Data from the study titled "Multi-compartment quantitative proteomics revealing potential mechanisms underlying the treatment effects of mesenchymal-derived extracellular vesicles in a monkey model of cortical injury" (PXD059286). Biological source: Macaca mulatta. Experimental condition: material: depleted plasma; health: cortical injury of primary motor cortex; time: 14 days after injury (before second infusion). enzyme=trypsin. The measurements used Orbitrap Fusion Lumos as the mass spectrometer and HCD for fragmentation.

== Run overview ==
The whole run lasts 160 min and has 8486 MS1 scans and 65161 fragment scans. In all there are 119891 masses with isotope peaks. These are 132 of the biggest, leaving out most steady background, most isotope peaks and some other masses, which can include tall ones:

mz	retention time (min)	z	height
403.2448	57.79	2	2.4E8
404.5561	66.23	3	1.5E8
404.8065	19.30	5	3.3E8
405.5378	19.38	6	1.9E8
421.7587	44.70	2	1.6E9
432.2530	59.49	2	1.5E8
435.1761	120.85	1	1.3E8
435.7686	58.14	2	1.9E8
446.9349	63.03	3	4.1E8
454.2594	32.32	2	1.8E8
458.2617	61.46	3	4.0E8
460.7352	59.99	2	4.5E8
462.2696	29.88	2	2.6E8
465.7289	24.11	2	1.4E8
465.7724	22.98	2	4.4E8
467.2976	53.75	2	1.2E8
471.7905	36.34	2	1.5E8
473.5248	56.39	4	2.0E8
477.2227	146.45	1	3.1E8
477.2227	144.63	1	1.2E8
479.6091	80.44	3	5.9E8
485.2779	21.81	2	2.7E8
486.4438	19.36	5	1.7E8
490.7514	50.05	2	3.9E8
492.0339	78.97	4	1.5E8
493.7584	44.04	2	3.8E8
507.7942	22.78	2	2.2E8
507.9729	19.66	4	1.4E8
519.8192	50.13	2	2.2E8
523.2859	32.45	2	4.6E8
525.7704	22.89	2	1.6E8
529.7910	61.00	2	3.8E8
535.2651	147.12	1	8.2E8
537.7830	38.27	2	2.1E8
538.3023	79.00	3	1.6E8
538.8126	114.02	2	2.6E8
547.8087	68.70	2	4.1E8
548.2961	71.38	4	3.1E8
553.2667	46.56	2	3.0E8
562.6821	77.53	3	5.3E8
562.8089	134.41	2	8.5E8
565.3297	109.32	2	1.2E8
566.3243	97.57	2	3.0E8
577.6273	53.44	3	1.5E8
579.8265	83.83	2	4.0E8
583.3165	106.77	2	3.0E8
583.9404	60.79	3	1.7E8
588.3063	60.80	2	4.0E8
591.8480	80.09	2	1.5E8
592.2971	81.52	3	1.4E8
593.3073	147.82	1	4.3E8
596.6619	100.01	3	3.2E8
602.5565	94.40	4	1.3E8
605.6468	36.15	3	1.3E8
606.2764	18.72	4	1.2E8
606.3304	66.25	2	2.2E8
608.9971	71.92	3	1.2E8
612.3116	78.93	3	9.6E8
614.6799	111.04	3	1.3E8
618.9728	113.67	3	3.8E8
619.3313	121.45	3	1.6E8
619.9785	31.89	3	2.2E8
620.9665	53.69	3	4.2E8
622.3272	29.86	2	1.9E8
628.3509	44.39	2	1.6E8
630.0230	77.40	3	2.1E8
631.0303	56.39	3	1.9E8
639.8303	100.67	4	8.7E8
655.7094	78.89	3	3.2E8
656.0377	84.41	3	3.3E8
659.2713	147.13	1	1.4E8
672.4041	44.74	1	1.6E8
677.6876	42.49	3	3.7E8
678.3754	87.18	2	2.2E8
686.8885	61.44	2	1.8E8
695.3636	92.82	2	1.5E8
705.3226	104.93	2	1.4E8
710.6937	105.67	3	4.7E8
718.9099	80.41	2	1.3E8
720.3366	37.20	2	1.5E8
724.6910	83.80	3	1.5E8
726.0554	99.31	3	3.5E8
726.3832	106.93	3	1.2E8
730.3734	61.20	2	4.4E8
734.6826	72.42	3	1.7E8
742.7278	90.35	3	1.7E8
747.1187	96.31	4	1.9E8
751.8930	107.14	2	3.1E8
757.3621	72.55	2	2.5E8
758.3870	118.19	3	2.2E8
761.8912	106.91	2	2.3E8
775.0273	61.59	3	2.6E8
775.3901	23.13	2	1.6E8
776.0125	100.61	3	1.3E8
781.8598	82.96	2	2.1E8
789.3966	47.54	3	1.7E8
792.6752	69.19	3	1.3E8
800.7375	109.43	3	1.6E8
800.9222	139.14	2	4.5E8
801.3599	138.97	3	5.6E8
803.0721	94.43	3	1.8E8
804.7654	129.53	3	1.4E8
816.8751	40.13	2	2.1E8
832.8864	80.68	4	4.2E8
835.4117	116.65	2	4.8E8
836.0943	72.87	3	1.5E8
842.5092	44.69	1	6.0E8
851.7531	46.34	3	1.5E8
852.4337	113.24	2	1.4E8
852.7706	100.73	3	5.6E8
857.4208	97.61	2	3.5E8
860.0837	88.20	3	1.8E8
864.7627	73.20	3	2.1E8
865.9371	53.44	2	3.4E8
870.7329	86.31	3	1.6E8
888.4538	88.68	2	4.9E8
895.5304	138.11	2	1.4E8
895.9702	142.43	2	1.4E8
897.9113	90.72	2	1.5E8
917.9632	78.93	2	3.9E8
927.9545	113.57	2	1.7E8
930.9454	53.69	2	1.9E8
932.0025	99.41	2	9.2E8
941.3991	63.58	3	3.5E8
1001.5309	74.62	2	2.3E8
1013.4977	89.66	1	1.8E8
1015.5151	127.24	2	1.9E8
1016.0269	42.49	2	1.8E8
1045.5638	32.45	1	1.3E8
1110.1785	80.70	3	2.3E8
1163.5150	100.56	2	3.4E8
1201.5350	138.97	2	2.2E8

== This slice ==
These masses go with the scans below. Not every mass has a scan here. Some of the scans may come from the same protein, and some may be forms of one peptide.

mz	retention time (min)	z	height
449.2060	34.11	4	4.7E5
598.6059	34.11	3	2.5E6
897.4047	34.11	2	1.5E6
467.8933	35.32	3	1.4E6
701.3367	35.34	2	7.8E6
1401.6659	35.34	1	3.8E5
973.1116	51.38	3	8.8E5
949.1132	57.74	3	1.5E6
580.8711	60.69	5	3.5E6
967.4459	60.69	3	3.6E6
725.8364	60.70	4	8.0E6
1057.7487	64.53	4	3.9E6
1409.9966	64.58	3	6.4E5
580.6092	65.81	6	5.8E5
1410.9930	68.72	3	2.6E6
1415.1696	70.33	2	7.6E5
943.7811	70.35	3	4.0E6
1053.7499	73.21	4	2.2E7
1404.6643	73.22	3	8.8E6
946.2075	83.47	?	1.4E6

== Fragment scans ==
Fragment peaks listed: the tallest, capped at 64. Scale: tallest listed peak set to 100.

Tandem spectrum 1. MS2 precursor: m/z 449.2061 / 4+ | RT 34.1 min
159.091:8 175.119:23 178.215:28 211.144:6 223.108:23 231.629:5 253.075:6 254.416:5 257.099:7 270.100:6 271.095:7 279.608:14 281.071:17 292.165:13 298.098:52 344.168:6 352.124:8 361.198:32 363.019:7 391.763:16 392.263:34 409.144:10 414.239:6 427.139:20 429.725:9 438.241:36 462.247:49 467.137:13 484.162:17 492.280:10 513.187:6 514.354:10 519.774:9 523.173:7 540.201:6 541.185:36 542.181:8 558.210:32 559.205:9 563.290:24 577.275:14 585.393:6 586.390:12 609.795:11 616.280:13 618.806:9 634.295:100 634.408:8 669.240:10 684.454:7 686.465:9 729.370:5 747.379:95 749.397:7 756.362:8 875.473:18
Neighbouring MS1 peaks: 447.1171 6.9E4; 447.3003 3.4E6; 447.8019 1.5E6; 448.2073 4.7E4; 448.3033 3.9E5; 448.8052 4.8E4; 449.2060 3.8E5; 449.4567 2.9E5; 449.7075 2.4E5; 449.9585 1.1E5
What each peak is: y5 634.295; y6 747.379; b2 298.098; y3 462.247; y7²⁺ 438.241; b5 541.185; y2 361.198; y9²⁺ 563.290; y1 175.119; b3 427.139; y7 875.473; b4 484.162; y4 577.275; internal YK 292.165; y5-H2O 616.280; b6 669.240; internal SYKI 492.280; y8²⁺ 519.774; y10-NH3²⁺ 618.806; y7-NH3²⁺ 429.725; imm. W 159.091; b5²⁺ 271.095; b5-H2O 523.173; a5 513.187; y2-NH3 344.168; a2 270.100; y6-H2O 729.370; y3²⁺ 231.629
Interpretation: C[Carbamidomethyl]HEGGQSYKIGDTWR
Assignment confidence: 99%
Other possibilities: -

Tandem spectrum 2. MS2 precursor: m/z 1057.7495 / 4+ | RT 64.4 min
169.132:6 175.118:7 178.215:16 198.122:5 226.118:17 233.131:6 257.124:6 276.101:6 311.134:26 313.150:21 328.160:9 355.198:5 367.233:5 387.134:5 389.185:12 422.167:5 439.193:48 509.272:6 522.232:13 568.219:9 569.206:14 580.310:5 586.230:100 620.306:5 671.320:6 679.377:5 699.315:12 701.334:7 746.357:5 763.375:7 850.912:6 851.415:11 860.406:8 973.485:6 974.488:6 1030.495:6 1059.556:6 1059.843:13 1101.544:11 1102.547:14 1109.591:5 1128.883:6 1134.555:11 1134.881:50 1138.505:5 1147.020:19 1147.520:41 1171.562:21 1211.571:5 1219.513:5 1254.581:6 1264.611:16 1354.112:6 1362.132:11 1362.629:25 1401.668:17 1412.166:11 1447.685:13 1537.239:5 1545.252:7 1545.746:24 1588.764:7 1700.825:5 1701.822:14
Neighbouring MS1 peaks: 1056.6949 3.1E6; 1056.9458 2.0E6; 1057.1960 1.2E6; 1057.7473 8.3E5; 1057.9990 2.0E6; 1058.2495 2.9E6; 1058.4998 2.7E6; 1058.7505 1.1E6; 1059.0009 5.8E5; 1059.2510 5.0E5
What each peak is: b5 586.230; b4 439.193; y18²⁺ iso1 1147.520; b3 311.134; y22²⁺ iso1 1362.629; y26²⁺ iso1 1545.746; internal PQS 313.150; y18²⁺ 1147.020; internal QP 226.118; y10 1401.668; y9 1264.611; y8 iso1 1102.547; b5-NH3 569.206; b5-CH4SO 522.232; b6 699.315; internal QM[Oxidation]I 389.185; y8 1101.544; y13²⁺ iso1 851.415; y22²⁺ 1362.132; y29³⁺ 1134.555; internal AQQ 328.160; b5-H2O 568.219; y6 860.406; b7-CH4SO 763.375; y27²⁺ 1588.764; y10²⁺ 701.334; y26²⁺ 1545.252; y1 175.118; y26³⁺ 1030.495; y13²⁺ 850.912; y7 iso1 974.488; a6 671.320; y7 973.485; internal QQ 257.124; y20²⁺ 1254.581; internal QM[Oxidation] 276.101; internal PQSPV 509.272; b4-NH3 422.167; y13 1700.825; y18-NH3²⁺ 1138.505; internal SPVA 355.198; internal QP-CO 198.122; internal PVAV 367.233; y5 746.357; internal PQSPVA 580.310
Interpretation: [Gln->pyro-Glu]-QAQQM[Oxidation]IQPQSPVAVSQSKPGC[Carbamidomethyl]YDNGKHYQINQQWER
Assignment confidence: 99%
Other possibilities: -

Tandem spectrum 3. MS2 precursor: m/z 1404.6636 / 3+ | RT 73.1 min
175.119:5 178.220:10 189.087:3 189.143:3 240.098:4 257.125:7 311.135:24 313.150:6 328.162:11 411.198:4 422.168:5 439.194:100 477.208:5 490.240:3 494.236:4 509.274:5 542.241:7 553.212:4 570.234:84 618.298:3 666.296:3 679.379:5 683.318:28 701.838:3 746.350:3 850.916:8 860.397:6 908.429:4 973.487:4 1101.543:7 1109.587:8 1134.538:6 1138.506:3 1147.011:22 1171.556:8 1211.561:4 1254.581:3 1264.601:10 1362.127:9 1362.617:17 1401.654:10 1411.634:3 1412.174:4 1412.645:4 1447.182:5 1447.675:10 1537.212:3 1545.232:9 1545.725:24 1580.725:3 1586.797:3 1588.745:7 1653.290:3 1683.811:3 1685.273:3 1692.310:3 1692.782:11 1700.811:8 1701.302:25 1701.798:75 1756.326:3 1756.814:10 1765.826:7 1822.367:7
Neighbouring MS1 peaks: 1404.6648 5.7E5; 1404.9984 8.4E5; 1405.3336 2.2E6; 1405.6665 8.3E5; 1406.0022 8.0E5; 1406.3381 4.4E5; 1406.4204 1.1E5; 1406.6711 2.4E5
Against scan 2, the neutral mass is about 16.00 Da lighter. Shared peaks include scan 2's y10, y13, y13²⁺, y18²⁺, y20²⁺, y22²⁺, y26²⁺ and y27²⁺. Shifted by that mass: scan 2's b5 to 570.234, b6 to 683.318.
What each peak is: b4 439.194; b5 570.234; y29²⁺ iso1 1701.798; b6 683.318; y29²⁺ 1701.302; y26²⁺ iso1 1545.725; b3 311.135; y18²⁺ 1147.011; y22²⁺ iso1 1362.617; y29-NH3²⁺ 1692.782; internal AQQ 328.162; y24²⁺ iso1 1447.675; y30-NH3²⁺ 1756.814; y10 1401.654; y9 1264.601; y26²⁺ 1545.232; y22²⁺ 1362.127; y13²⁺ 850.916; y13 1700.811; a5 542.241; y27²⁺ 1588.745; y8 1101.543; internal QQ 257.125; y6 860.397; internal PQS 313.150; b4-NH3 422.168; y24²⁺ 1447.182; y1 175.119; internal PQSPV 509.274; b5-NH3 553.212; y7 973.487; b8 908.429; a4 411.198; y13-NH3 1683.811; y20²⁺ 1254.581; y3 490.240; b6-NH3 666.296; y5 746.350; y29-H2O²⁺ 1692.310; y23²⁺ 1411.634; y12 1586.797; y30-H2O²⁺ 1756.326; y18-NH3²⁺ 1138.506; y4 618.298
Interpretation: [Gln->pyro-Glu]-QAQQMIQPQSPVAVSQSKPGC[Carbamidomethyl]YDNGKHYQINQQWER
Assignment confidence: 99%
Other possibilities: -

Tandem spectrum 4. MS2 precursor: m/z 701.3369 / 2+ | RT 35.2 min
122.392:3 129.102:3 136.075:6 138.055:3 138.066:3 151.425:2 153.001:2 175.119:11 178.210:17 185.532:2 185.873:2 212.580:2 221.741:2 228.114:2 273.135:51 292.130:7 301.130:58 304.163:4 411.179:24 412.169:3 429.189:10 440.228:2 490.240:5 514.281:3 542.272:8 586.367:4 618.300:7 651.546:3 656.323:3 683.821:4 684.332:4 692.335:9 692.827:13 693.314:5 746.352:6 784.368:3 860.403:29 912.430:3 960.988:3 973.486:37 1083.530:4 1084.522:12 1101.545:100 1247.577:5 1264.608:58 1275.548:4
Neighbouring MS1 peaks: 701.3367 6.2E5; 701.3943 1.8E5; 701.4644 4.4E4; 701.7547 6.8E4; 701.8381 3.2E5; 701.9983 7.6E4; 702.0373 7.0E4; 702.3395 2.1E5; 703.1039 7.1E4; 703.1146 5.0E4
Compared with scan 3, this peptide measures about 2810.31 Da lighter. Recurring here: that scan's y1, y3, y4, y5, y6, y7, y8 and y9.
What each peak is: y8 1101.545; b2 301.130; y9 1264.608; a2 273.135; y7 973.486; y6 860.403; b3-H2O 411.179; parent-NH3²⁺ 692.827; y8-NH3 1084.522; y1 175.119; b3 429.189; parent-H2O²⁺ 692.335; b4 542.272; y4 618.300; internal YQ 292.130; y5 746.352; imm. Y 136.075; y9-NH3 1247.577; y3 490.240; y2 304.163; y8-H2O 1083.530; b7 912.430; b5 656.323; b6 784.368; a4 514.281
Interpretation: HYQINQQWER
Assignment confidence: 99%
Other possibilities: -

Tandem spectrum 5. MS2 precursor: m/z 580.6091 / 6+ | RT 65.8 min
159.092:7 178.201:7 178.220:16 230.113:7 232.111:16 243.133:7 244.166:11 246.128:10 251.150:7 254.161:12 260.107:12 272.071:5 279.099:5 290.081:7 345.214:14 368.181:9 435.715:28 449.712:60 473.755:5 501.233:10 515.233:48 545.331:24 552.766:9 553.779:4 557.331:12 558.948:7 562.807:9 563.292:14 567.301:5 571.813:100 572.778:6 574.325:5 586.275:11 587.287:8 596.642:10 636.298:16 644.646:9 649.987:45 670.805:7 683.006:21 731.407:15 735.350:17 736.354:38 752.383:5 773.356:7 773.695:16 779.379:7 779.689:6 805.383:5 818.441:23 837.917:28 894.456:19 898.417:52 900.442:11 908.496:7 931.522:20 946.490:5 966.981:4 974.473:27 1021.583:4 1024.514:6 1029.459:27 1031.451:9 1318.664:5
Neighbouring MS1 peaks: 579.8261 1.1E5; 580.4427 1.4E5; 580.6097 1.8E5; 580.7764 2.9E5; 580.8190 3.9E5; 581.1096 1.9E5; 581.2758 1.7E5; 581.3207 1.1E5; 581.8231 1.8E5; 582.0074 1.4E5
What each peak is: b8²⁺ 449.712; b8 898.417; b9²⁺ 515.233; y17³⁺ 649.987; y19³⁺ 736.354; y15²⁺ 837.917; y17²⁺ 974.473; b9 1029.459; y18³⁺ 683.006; y16²⁺ 894.456; b7 735.350; internal C[Carbamidomethyl]V-CO 232.111; b11²⁺ 636.298; internal C[Carbamidomethyl]V 260.107; b2 254.161; y5 557.331; y16³⁺ 596.642; b7²⁺ 368.181; internal EC[Carbamidomethyl] 290.081; internal LE 243.133; y15³⁺ 558.948; imm. W 159.092; y8²⁺ 473.755; y11 1318.664; internal EC[Carbamidomethyl]-H2O 272.071; y13²⁺ 752.383
Interpretation: RPHETGGYMLEC[Carbamidomethyl]VC[Carbamidomethyl]LGNGKGEWTC[Carbamidomethyl]KPIAEK with an M+1 precursor
Assignment confidence: 90%
Other possibilities: -

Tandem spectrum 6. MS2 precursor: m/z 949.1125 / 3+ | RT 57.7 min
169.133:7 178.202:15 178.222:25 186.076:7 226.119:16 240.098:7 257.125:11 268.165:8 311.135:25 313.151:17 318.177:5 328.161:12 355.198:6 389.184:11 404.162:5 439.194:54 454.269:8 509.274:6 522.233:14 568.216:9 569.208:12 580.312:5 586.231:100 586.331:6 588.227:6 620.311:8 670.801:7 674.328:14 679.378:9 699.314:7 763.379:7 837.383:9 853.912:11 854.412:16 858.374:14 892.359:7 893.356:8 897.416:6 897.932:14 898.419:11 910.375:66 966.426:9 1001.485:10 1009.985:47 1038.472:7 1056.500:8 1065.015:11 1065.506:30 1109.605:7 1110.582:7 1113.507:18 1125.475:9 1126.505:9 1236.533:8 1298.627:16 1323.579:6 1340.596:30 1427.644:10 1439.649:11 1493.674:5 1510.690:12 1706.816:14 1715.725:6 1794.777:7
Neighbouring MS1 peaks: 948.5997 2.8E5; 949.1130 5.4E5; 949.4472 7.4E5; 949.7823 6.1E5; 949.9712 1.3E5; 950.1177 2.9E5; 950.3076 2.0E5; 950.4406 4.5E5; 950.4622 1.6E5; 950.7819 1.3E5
Against scan 2, this peptide measures about 1382.65 Da lighter. The peaks in common include that scan's b3, b4, b5 and b6. Shifted by that mass, divided by the ion's charge: scan 2's y13 to 318.177 (y3 here), y22²⁺ to 670.801 (y12²⁺ here), y26²⁺ to 853.912 (y16²⁺ here).
What each peak is: b5 586.231; y8 910.375; b4 439.194; y19²⁺ 1009.985; y12 1340.596; y20-NH3²⁺ 1065.506; b3 311.135; internal PQS 313.151; y16²⁺ iso1 854.412; internal QP 226.119; y16 1706.816; b5-CH4SO 522.233; b5-NH3 569.208; y14 1510.690; internal AQQ 328.161; y20-H2O²⁺ 1065.015; y16²⁺ 853.912; internal QM[Oxidation]I 389.184; internal QQ 257.125; y13 1439.649; b5-H2O 568.216; internal PVA 268.165; y11-NH3 1236.533; y8-NH3 893.356; internal PVAVS 454.269; b7-CH4SO 763.379; y12²⁺ 670.801; y8-H2O 892.359; y9 1038.472; b6 699.314; internal PQSPV 509.274; internal SPVA 355.198; y14-NH3 1493.674; internal PQSPVA 580.312; internal QQM[Oxidation] 404.162; y3 318.177
Interpretation: [Gln->pyro-Glu]-QAQQM[Oxidation]IQPQSPVAVSQSKPGC[Carbamidomethyl]YDNGK
Assignment confidence: 99%
Other possibilities: -

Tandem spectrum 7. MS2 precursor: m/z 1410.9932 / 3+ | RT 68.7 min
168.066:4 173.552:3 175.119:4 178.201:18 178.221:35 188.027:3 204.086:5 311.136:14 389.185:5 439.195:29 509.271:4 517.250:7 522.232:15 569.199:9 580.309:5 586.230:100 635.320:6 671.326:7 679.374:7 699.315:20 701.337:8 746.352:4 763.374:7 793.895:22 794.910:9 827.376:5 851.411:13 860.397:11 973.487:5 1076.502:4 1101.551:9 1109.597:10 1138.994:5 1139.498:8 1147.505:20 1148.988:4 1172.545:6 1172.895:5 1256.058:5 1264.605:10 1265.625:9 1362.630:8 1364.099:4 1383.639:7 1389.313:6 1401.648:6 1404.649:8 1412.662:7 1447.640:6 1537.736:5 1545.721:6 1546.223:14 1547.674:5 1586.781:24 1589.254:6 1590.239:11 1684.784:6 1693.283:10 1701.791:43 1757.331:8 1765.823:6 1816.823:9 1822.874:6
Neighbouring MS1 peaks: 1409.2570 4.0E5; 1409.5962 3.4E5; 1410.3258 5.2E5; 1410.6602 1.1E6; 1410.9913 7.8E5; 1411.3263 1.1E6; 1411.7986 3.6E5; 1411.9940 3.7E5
What each peak is: y13 1701.791; b4-NH3 439.195; y12 1586.781; y12²⁺ 793.895; y18²⁺ 1147.505; y26²⁺ iso1 1546.223; b3-NH3 311.136; y13²⁺ 851.411; y6 860.397; y29-NH3²⁺ 1693.283; y9 1264.605; y14 1816.823; y8 1101.551; y30-NH3²⁺ 1757.331; y10²⁺ 701.337; y18-NH3²⁺ iso1 1139.498; parent-H2O³⁺ 1404.649; y22²⁺ 1362.630; y10-H2O 1383.639; y26²⁺ 1545.721; y27²⁺ 1589.254; y30²⁺ 1765.823; y13-NH3 1684.784; y24²⁺ 1447.640; y10 1401.648; internal PQSPVA 580.309; y7 973.487; y18-NH3²⁺ 1138.994; internal PQSPV 509.271; y5 746.352; y1 175.119
Interpretation: QAQQMIQPQSPVAVSQSKPGC[Carbamidomethyl]YDN[Deamidated]GKHYQINQQWER with an M+1 precursor
Assignment confidence: 90%
Other possibilities: -

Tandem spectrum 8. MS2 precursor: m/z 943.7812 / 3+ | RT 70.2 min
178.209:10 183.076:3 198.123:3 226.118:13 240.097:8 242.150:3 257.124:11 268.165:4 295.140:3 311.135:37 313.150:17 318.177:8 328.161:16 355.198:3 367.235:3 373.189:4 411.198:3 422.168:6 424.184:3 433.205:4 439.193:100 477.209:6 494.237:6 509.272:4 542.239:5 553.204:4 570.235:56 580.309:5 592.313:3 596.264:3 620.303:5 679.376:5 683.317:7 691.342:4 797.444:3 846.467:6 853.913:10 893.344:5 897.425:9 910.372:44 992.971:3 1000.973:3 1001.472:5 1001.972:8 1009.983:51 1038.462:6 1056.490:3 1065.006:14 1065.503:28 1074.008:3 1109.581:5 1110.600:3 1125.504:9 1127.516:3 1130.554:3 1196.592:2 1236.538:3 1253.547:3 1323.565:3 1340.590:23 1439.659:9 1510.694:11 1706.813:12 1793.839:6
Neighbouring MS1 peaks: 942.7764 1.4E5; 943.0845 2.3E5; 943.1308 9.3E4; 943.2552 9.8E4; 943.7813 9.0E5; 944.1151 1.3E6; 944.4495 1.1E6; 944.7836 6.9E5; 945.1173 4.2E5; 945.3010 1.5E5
Relative to scan 6, this peptide measures about 15.99 Da lighter. The peaks in common include that scan's y8, y9, y12, y13, y14, y16, y16²⁺ and y19²⁺. Moved by the same mass: that scan's b5 to 570.235, b6 to 683.317.
What each peak is: b4 439.193; b5 570.235; y19²⁺ 1009.983; y8 910.372; b3 311.135; y20-NH3²⁺ 1065.503; y12 1340.590; internal PQS 313.150; internal AQQ 328.161; y20-H2O²⁺ 1065.006; internal QP 226.118; y16 1706.813; internal QQ 257.124; y14 1510.694; y16²⁺ 853.913; y13 1439.659; y17²⁺ 897.425; y10 1125.504; y3 318.177; y19-NH3²⁺ iso1 1001.972; b6 683.317; b4-NH3 422.168; y9 1038.462; y17 1793.839; y19-NH3²⁺ 1001.472; internal PQSPVA 580.309; a5 542.239; y8-NH3 893.344; internal PQSPV 509.272; internal PVA 268.165; internal QMI 373.189; y4 433.205; b5-NH3 553.204; y11-NH3 1236.538; y21²⁺ 1130.554; a4 411.198; y20²⁺ 1074.008; y5 596.264; b2 183.076; internal PQS-H2O 295.140; internal PVAV 367.235; y12-NH3 1323.565; internal SPVA 355.198; y19-H2O²⁺ 1000.973; internal QP-CO 198.123; y11 1253.547; internal IQ 242.150
Interpretation: [Gln->pyro-Glu]-QAQQMIQPQSPVAVSQSKPGC[Carbamidomethyl]YDNGK
Assignment confidence: 99%
Other possibilities: -

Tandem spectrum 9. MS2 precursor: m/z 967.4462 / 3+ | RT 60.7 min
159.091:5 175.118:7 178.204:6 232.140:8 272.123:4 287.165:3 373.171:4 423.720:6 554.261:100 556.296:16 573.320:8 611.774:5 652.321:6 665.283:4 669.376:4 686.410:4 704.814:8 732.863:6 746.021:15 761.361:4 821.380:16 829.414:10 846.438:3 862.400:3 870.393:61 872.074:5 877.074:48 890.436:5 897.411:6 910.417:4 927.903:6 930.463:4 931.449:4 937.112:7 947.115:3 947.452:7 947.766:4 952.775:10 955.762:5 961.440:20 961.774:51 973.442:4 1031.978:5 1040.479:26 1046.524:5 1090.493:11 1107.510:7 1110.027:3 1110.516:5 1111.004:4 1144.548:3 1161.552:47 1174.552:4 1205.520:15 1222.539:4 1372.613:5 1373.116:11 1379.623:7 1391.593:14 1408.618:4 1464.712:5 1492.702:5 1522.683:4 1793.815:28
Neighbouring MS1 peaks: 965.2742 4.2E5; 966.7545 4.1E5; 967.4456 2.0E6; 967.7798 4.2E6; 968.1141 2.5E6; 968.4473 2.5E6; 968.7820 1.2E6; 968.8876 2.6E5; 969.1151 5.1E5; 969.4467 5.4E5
What each peak is: y10²⁺ 554.261; y15²⁺ 870.393; parent-NH3³⁺ 961.774; y22³⁺ 877.074; b10 1161.552; b15 1793.815; y18²⁺ 1040.479; parent-H2O³⁺ 961.440; y6-NH3 556.296; b7 821.380; y11-NH3 1205.520; y12-NH3 1391.593; y23²⁺ iso1 1373.116; y10-NH3 1090.493; y8-NH3 829.414; y12²⁺ 704.814; y2 232.140; y6 573.320; y1 175.118; y10 1107.510; b12 1379.623; y16²⁺ 927.903; b15²⁺ 897.411; y8²⁺ 423.720; b13 1492.702; y23²⁺ 1372.613; y11²⁺ 611.774; a13 1464.712; imm. W 159.091; b9 1046.524; b6 665.283; y9-NH3 930.463; y11 1222.539; y7-NH3 669.376; y7 686.410; b4 373.171; y13²⁺ 761.361; b3 272.123; y12 1408.618; y8 846.438; y6²⁺ 287.165; y19-NH3²⁺ 1110.027
Interpretation: VGDTYERPKDSMIWDC[Carbamidomethyl]TC[Carbamidomethyl]IGAGRGR
Assignment confidence: 99%
Other possibilities: -

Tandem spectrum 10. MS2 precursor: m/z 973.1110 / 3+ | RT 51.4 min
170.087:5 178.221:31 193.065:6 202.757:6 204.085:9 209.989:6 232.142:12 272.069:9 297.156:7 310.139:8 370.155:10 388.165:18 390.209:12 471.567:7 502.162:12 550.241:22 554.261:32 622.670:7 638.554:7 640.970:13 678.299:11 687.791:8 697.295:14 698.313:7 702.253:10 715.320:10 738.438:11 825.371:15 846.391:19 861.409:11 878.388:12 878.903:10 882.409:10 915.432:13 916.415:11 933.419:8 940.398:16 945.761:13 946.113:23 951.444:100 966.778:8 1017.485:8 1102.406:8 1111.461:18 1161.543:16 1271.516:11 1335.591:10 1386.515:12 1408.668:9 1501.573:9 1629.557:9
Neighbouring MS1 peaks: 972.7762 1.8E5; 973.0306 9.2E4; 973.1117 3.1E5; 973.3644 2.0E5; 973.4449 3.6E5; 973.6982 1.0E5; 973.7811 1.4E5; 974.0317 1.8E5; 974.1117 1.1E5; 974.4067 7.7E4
What each peak is: parent-CH4SO³⁺ 951.444; y10²⁺ 554.261; y15-CH4SO²⁺ 846.391; b10 1161.543; y2 232.142; y15²⁺ 878.388; y22³⁺ 882.409; parent-H2O³⁺ 966.778; b12²⁺ 698.313
Interpretation: VGDTYERPKDSM[Oxidation]IWDC[Carbamidomethyl]TC[Carbamidomethyl]IGAGRGR with an M+1 precursor
Assignment confidence: 55%
Other possibilities: -

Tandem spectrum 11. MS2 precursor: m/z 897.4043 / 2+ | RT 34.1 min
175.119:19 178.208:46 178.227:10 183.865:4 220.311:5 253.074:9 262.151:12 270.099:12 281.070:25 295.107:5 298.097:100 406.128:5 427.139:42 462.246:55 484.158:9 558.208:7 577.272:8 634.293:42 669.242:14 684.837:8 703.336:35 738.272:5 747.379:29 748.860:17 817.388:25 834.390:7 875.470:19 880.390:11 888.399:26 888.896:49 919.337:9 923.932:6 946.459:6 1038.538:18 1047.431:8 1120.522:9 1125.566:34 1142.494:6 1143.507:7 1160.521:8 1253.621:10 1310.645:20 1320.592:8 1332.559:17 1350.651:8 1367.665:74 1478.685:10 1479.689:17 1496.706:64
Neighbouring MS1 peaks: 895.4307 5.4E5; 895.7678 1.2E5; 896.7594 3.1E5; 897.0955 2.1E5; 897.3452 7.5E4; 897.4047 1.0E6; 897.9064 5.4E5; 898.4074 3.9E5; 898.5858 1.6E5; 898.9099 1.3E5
The same neutral mass as scan 1, at another charge and at about the same time. Shared peaks include scan 1's b4, b6, y1, y3, y4, y5, y6 and y7.
What each peak is: b2 298.097; y12 1367.665; y13 1496.706; y3 462.246; parent-NH3²⁺ 888.896; y5 634.293; b3 427.139; y9 1125.566; y6 747.379; parent-H2O²⁺ 888.399; y14²⁺ 817.388; y11 1310.645; y7 875.470; y1 175.119; y8 1038.538; y13²⁺ 748.860; b12 1332.559; y13-NH3 1479.689; b6 669.242; a2 270.099; y10 1253.621; b8 919.337; b4 484.158; b9 1047.431; y12-NH3 1350.651; b10 1160.521; y4 577.272; b10-H2O iso1 1143.507; b10-H2O 1142.494
Interpretation: C[Carbamidomethyl]HEGGQSYKIGDTWR
Assignment confidence: 99%
Other possibilities: -

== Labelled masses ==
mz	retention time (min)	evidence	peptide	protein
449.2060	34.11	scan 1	C[Carbamidomethyl]HEGGQSYKIGDTWR	FN1
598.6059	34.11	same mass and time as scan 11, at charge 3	C[Carbamidomethyl]HEGGQSYKIGDTWR	FN1
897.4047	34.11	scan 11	C[Carbamidomethyl]HEGGQSYKIGDTWR	FN1
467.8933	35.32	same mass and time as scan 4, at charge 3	HYQINQQWER	FN1
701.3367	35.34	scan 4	HYQINQQWER	FN1
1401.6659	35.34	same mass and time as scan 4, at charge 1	HYQINQQWER	FN1
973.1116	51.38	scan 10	VGDTYERPKDSM[Oxidation]IWDC[Carbamidomethyl]TC[Carbamidomethyl]IGAGRGR with an M+1 precursor (uncertain)	FN1, if the peptide is right
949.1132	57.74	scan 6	[Gln->pyro-Glu]-QAQQM[Oxidation]IQPQSPVAVSQSKPGC[Carbamidomethyl]YDNGK	FN1
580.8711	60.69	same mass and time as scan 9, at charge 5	VGDTYERPKDSMIWDC[Carbamidomethyl]TC[Carbamidomethyl]IGAGRGR	FN1
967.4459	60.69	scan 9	VGDTYERPKDSMIWDC[Carbamidomethyl]TC[Carbamidomethyl]IGAGRGR	FN1
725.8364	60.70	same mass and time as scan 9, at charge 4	VGDTYERPKDSMIWDC[Carbamidomethyl]TC[Carbamidomethyl]IGAGRGR	FN1
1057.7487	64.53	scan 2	[Gln->pyro-Glu]-QAQQM[Oxidation]IQPQSPVAVSQSKPGC[Carbamidomethyl]YDNGKHYQINQQWER	FN1
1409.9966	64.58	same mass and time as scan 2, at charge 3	[Gln->pyro-Glu]-QAQQM[Oxidation]IQPQSPVAVSQSKPGC[Carbamidomethyl]YDNGKHYQINQQWER	FN1
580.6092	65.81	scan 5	RPHETGGYMLEC[Carbamidomethyl]VC[Carbamidomethyl]LGNGKGEWTC[Carbamidomethyl]KPIAEK with an M+1 precursor	FN1
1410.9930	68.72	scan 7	QAQQMIQPQSPVAVSQSKPGC[Carbamidomethyl]YDN[Deamidated]GKHYQINQQWER with an M+1 precursor	FN1
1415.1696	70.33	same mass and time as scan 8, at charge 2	[Gln->pyro-Glu]-QAQQMIQPQSPVAVSQSKPGC[Carbamidomethyl]YDNGK	FN1
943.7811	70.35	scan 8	[Gln->pyro-Glu]-QAQQMIQPQSPVAVSQSKPGC[Carbamidomethyl]YDNGK	FN1
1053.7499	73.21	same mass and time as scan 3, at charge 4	[Gln->pyro-Glu]-QAQQMIQPQSPVAVSQSKPGC[Carbamidomethyl]YDNGKHYQINQQWER	FN1
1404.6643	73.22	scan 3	[Gln->pyro-Glu]-QAQQMIQPQSPVAVSQSKPGC[Carbamidomethyl]YDNGKHYQINQQWER	FN1
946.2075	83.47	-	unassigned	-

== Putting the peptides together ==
- Scans 1, 2, 3, 4, 5, 6, 7, 8, 9 and 11: 6 peptides of Fibronectin (FN1, G7N8U7). These scans cover residues 32-67, 108-132 and 141-185 of its 2477 residues. Scan 10 may belong here too.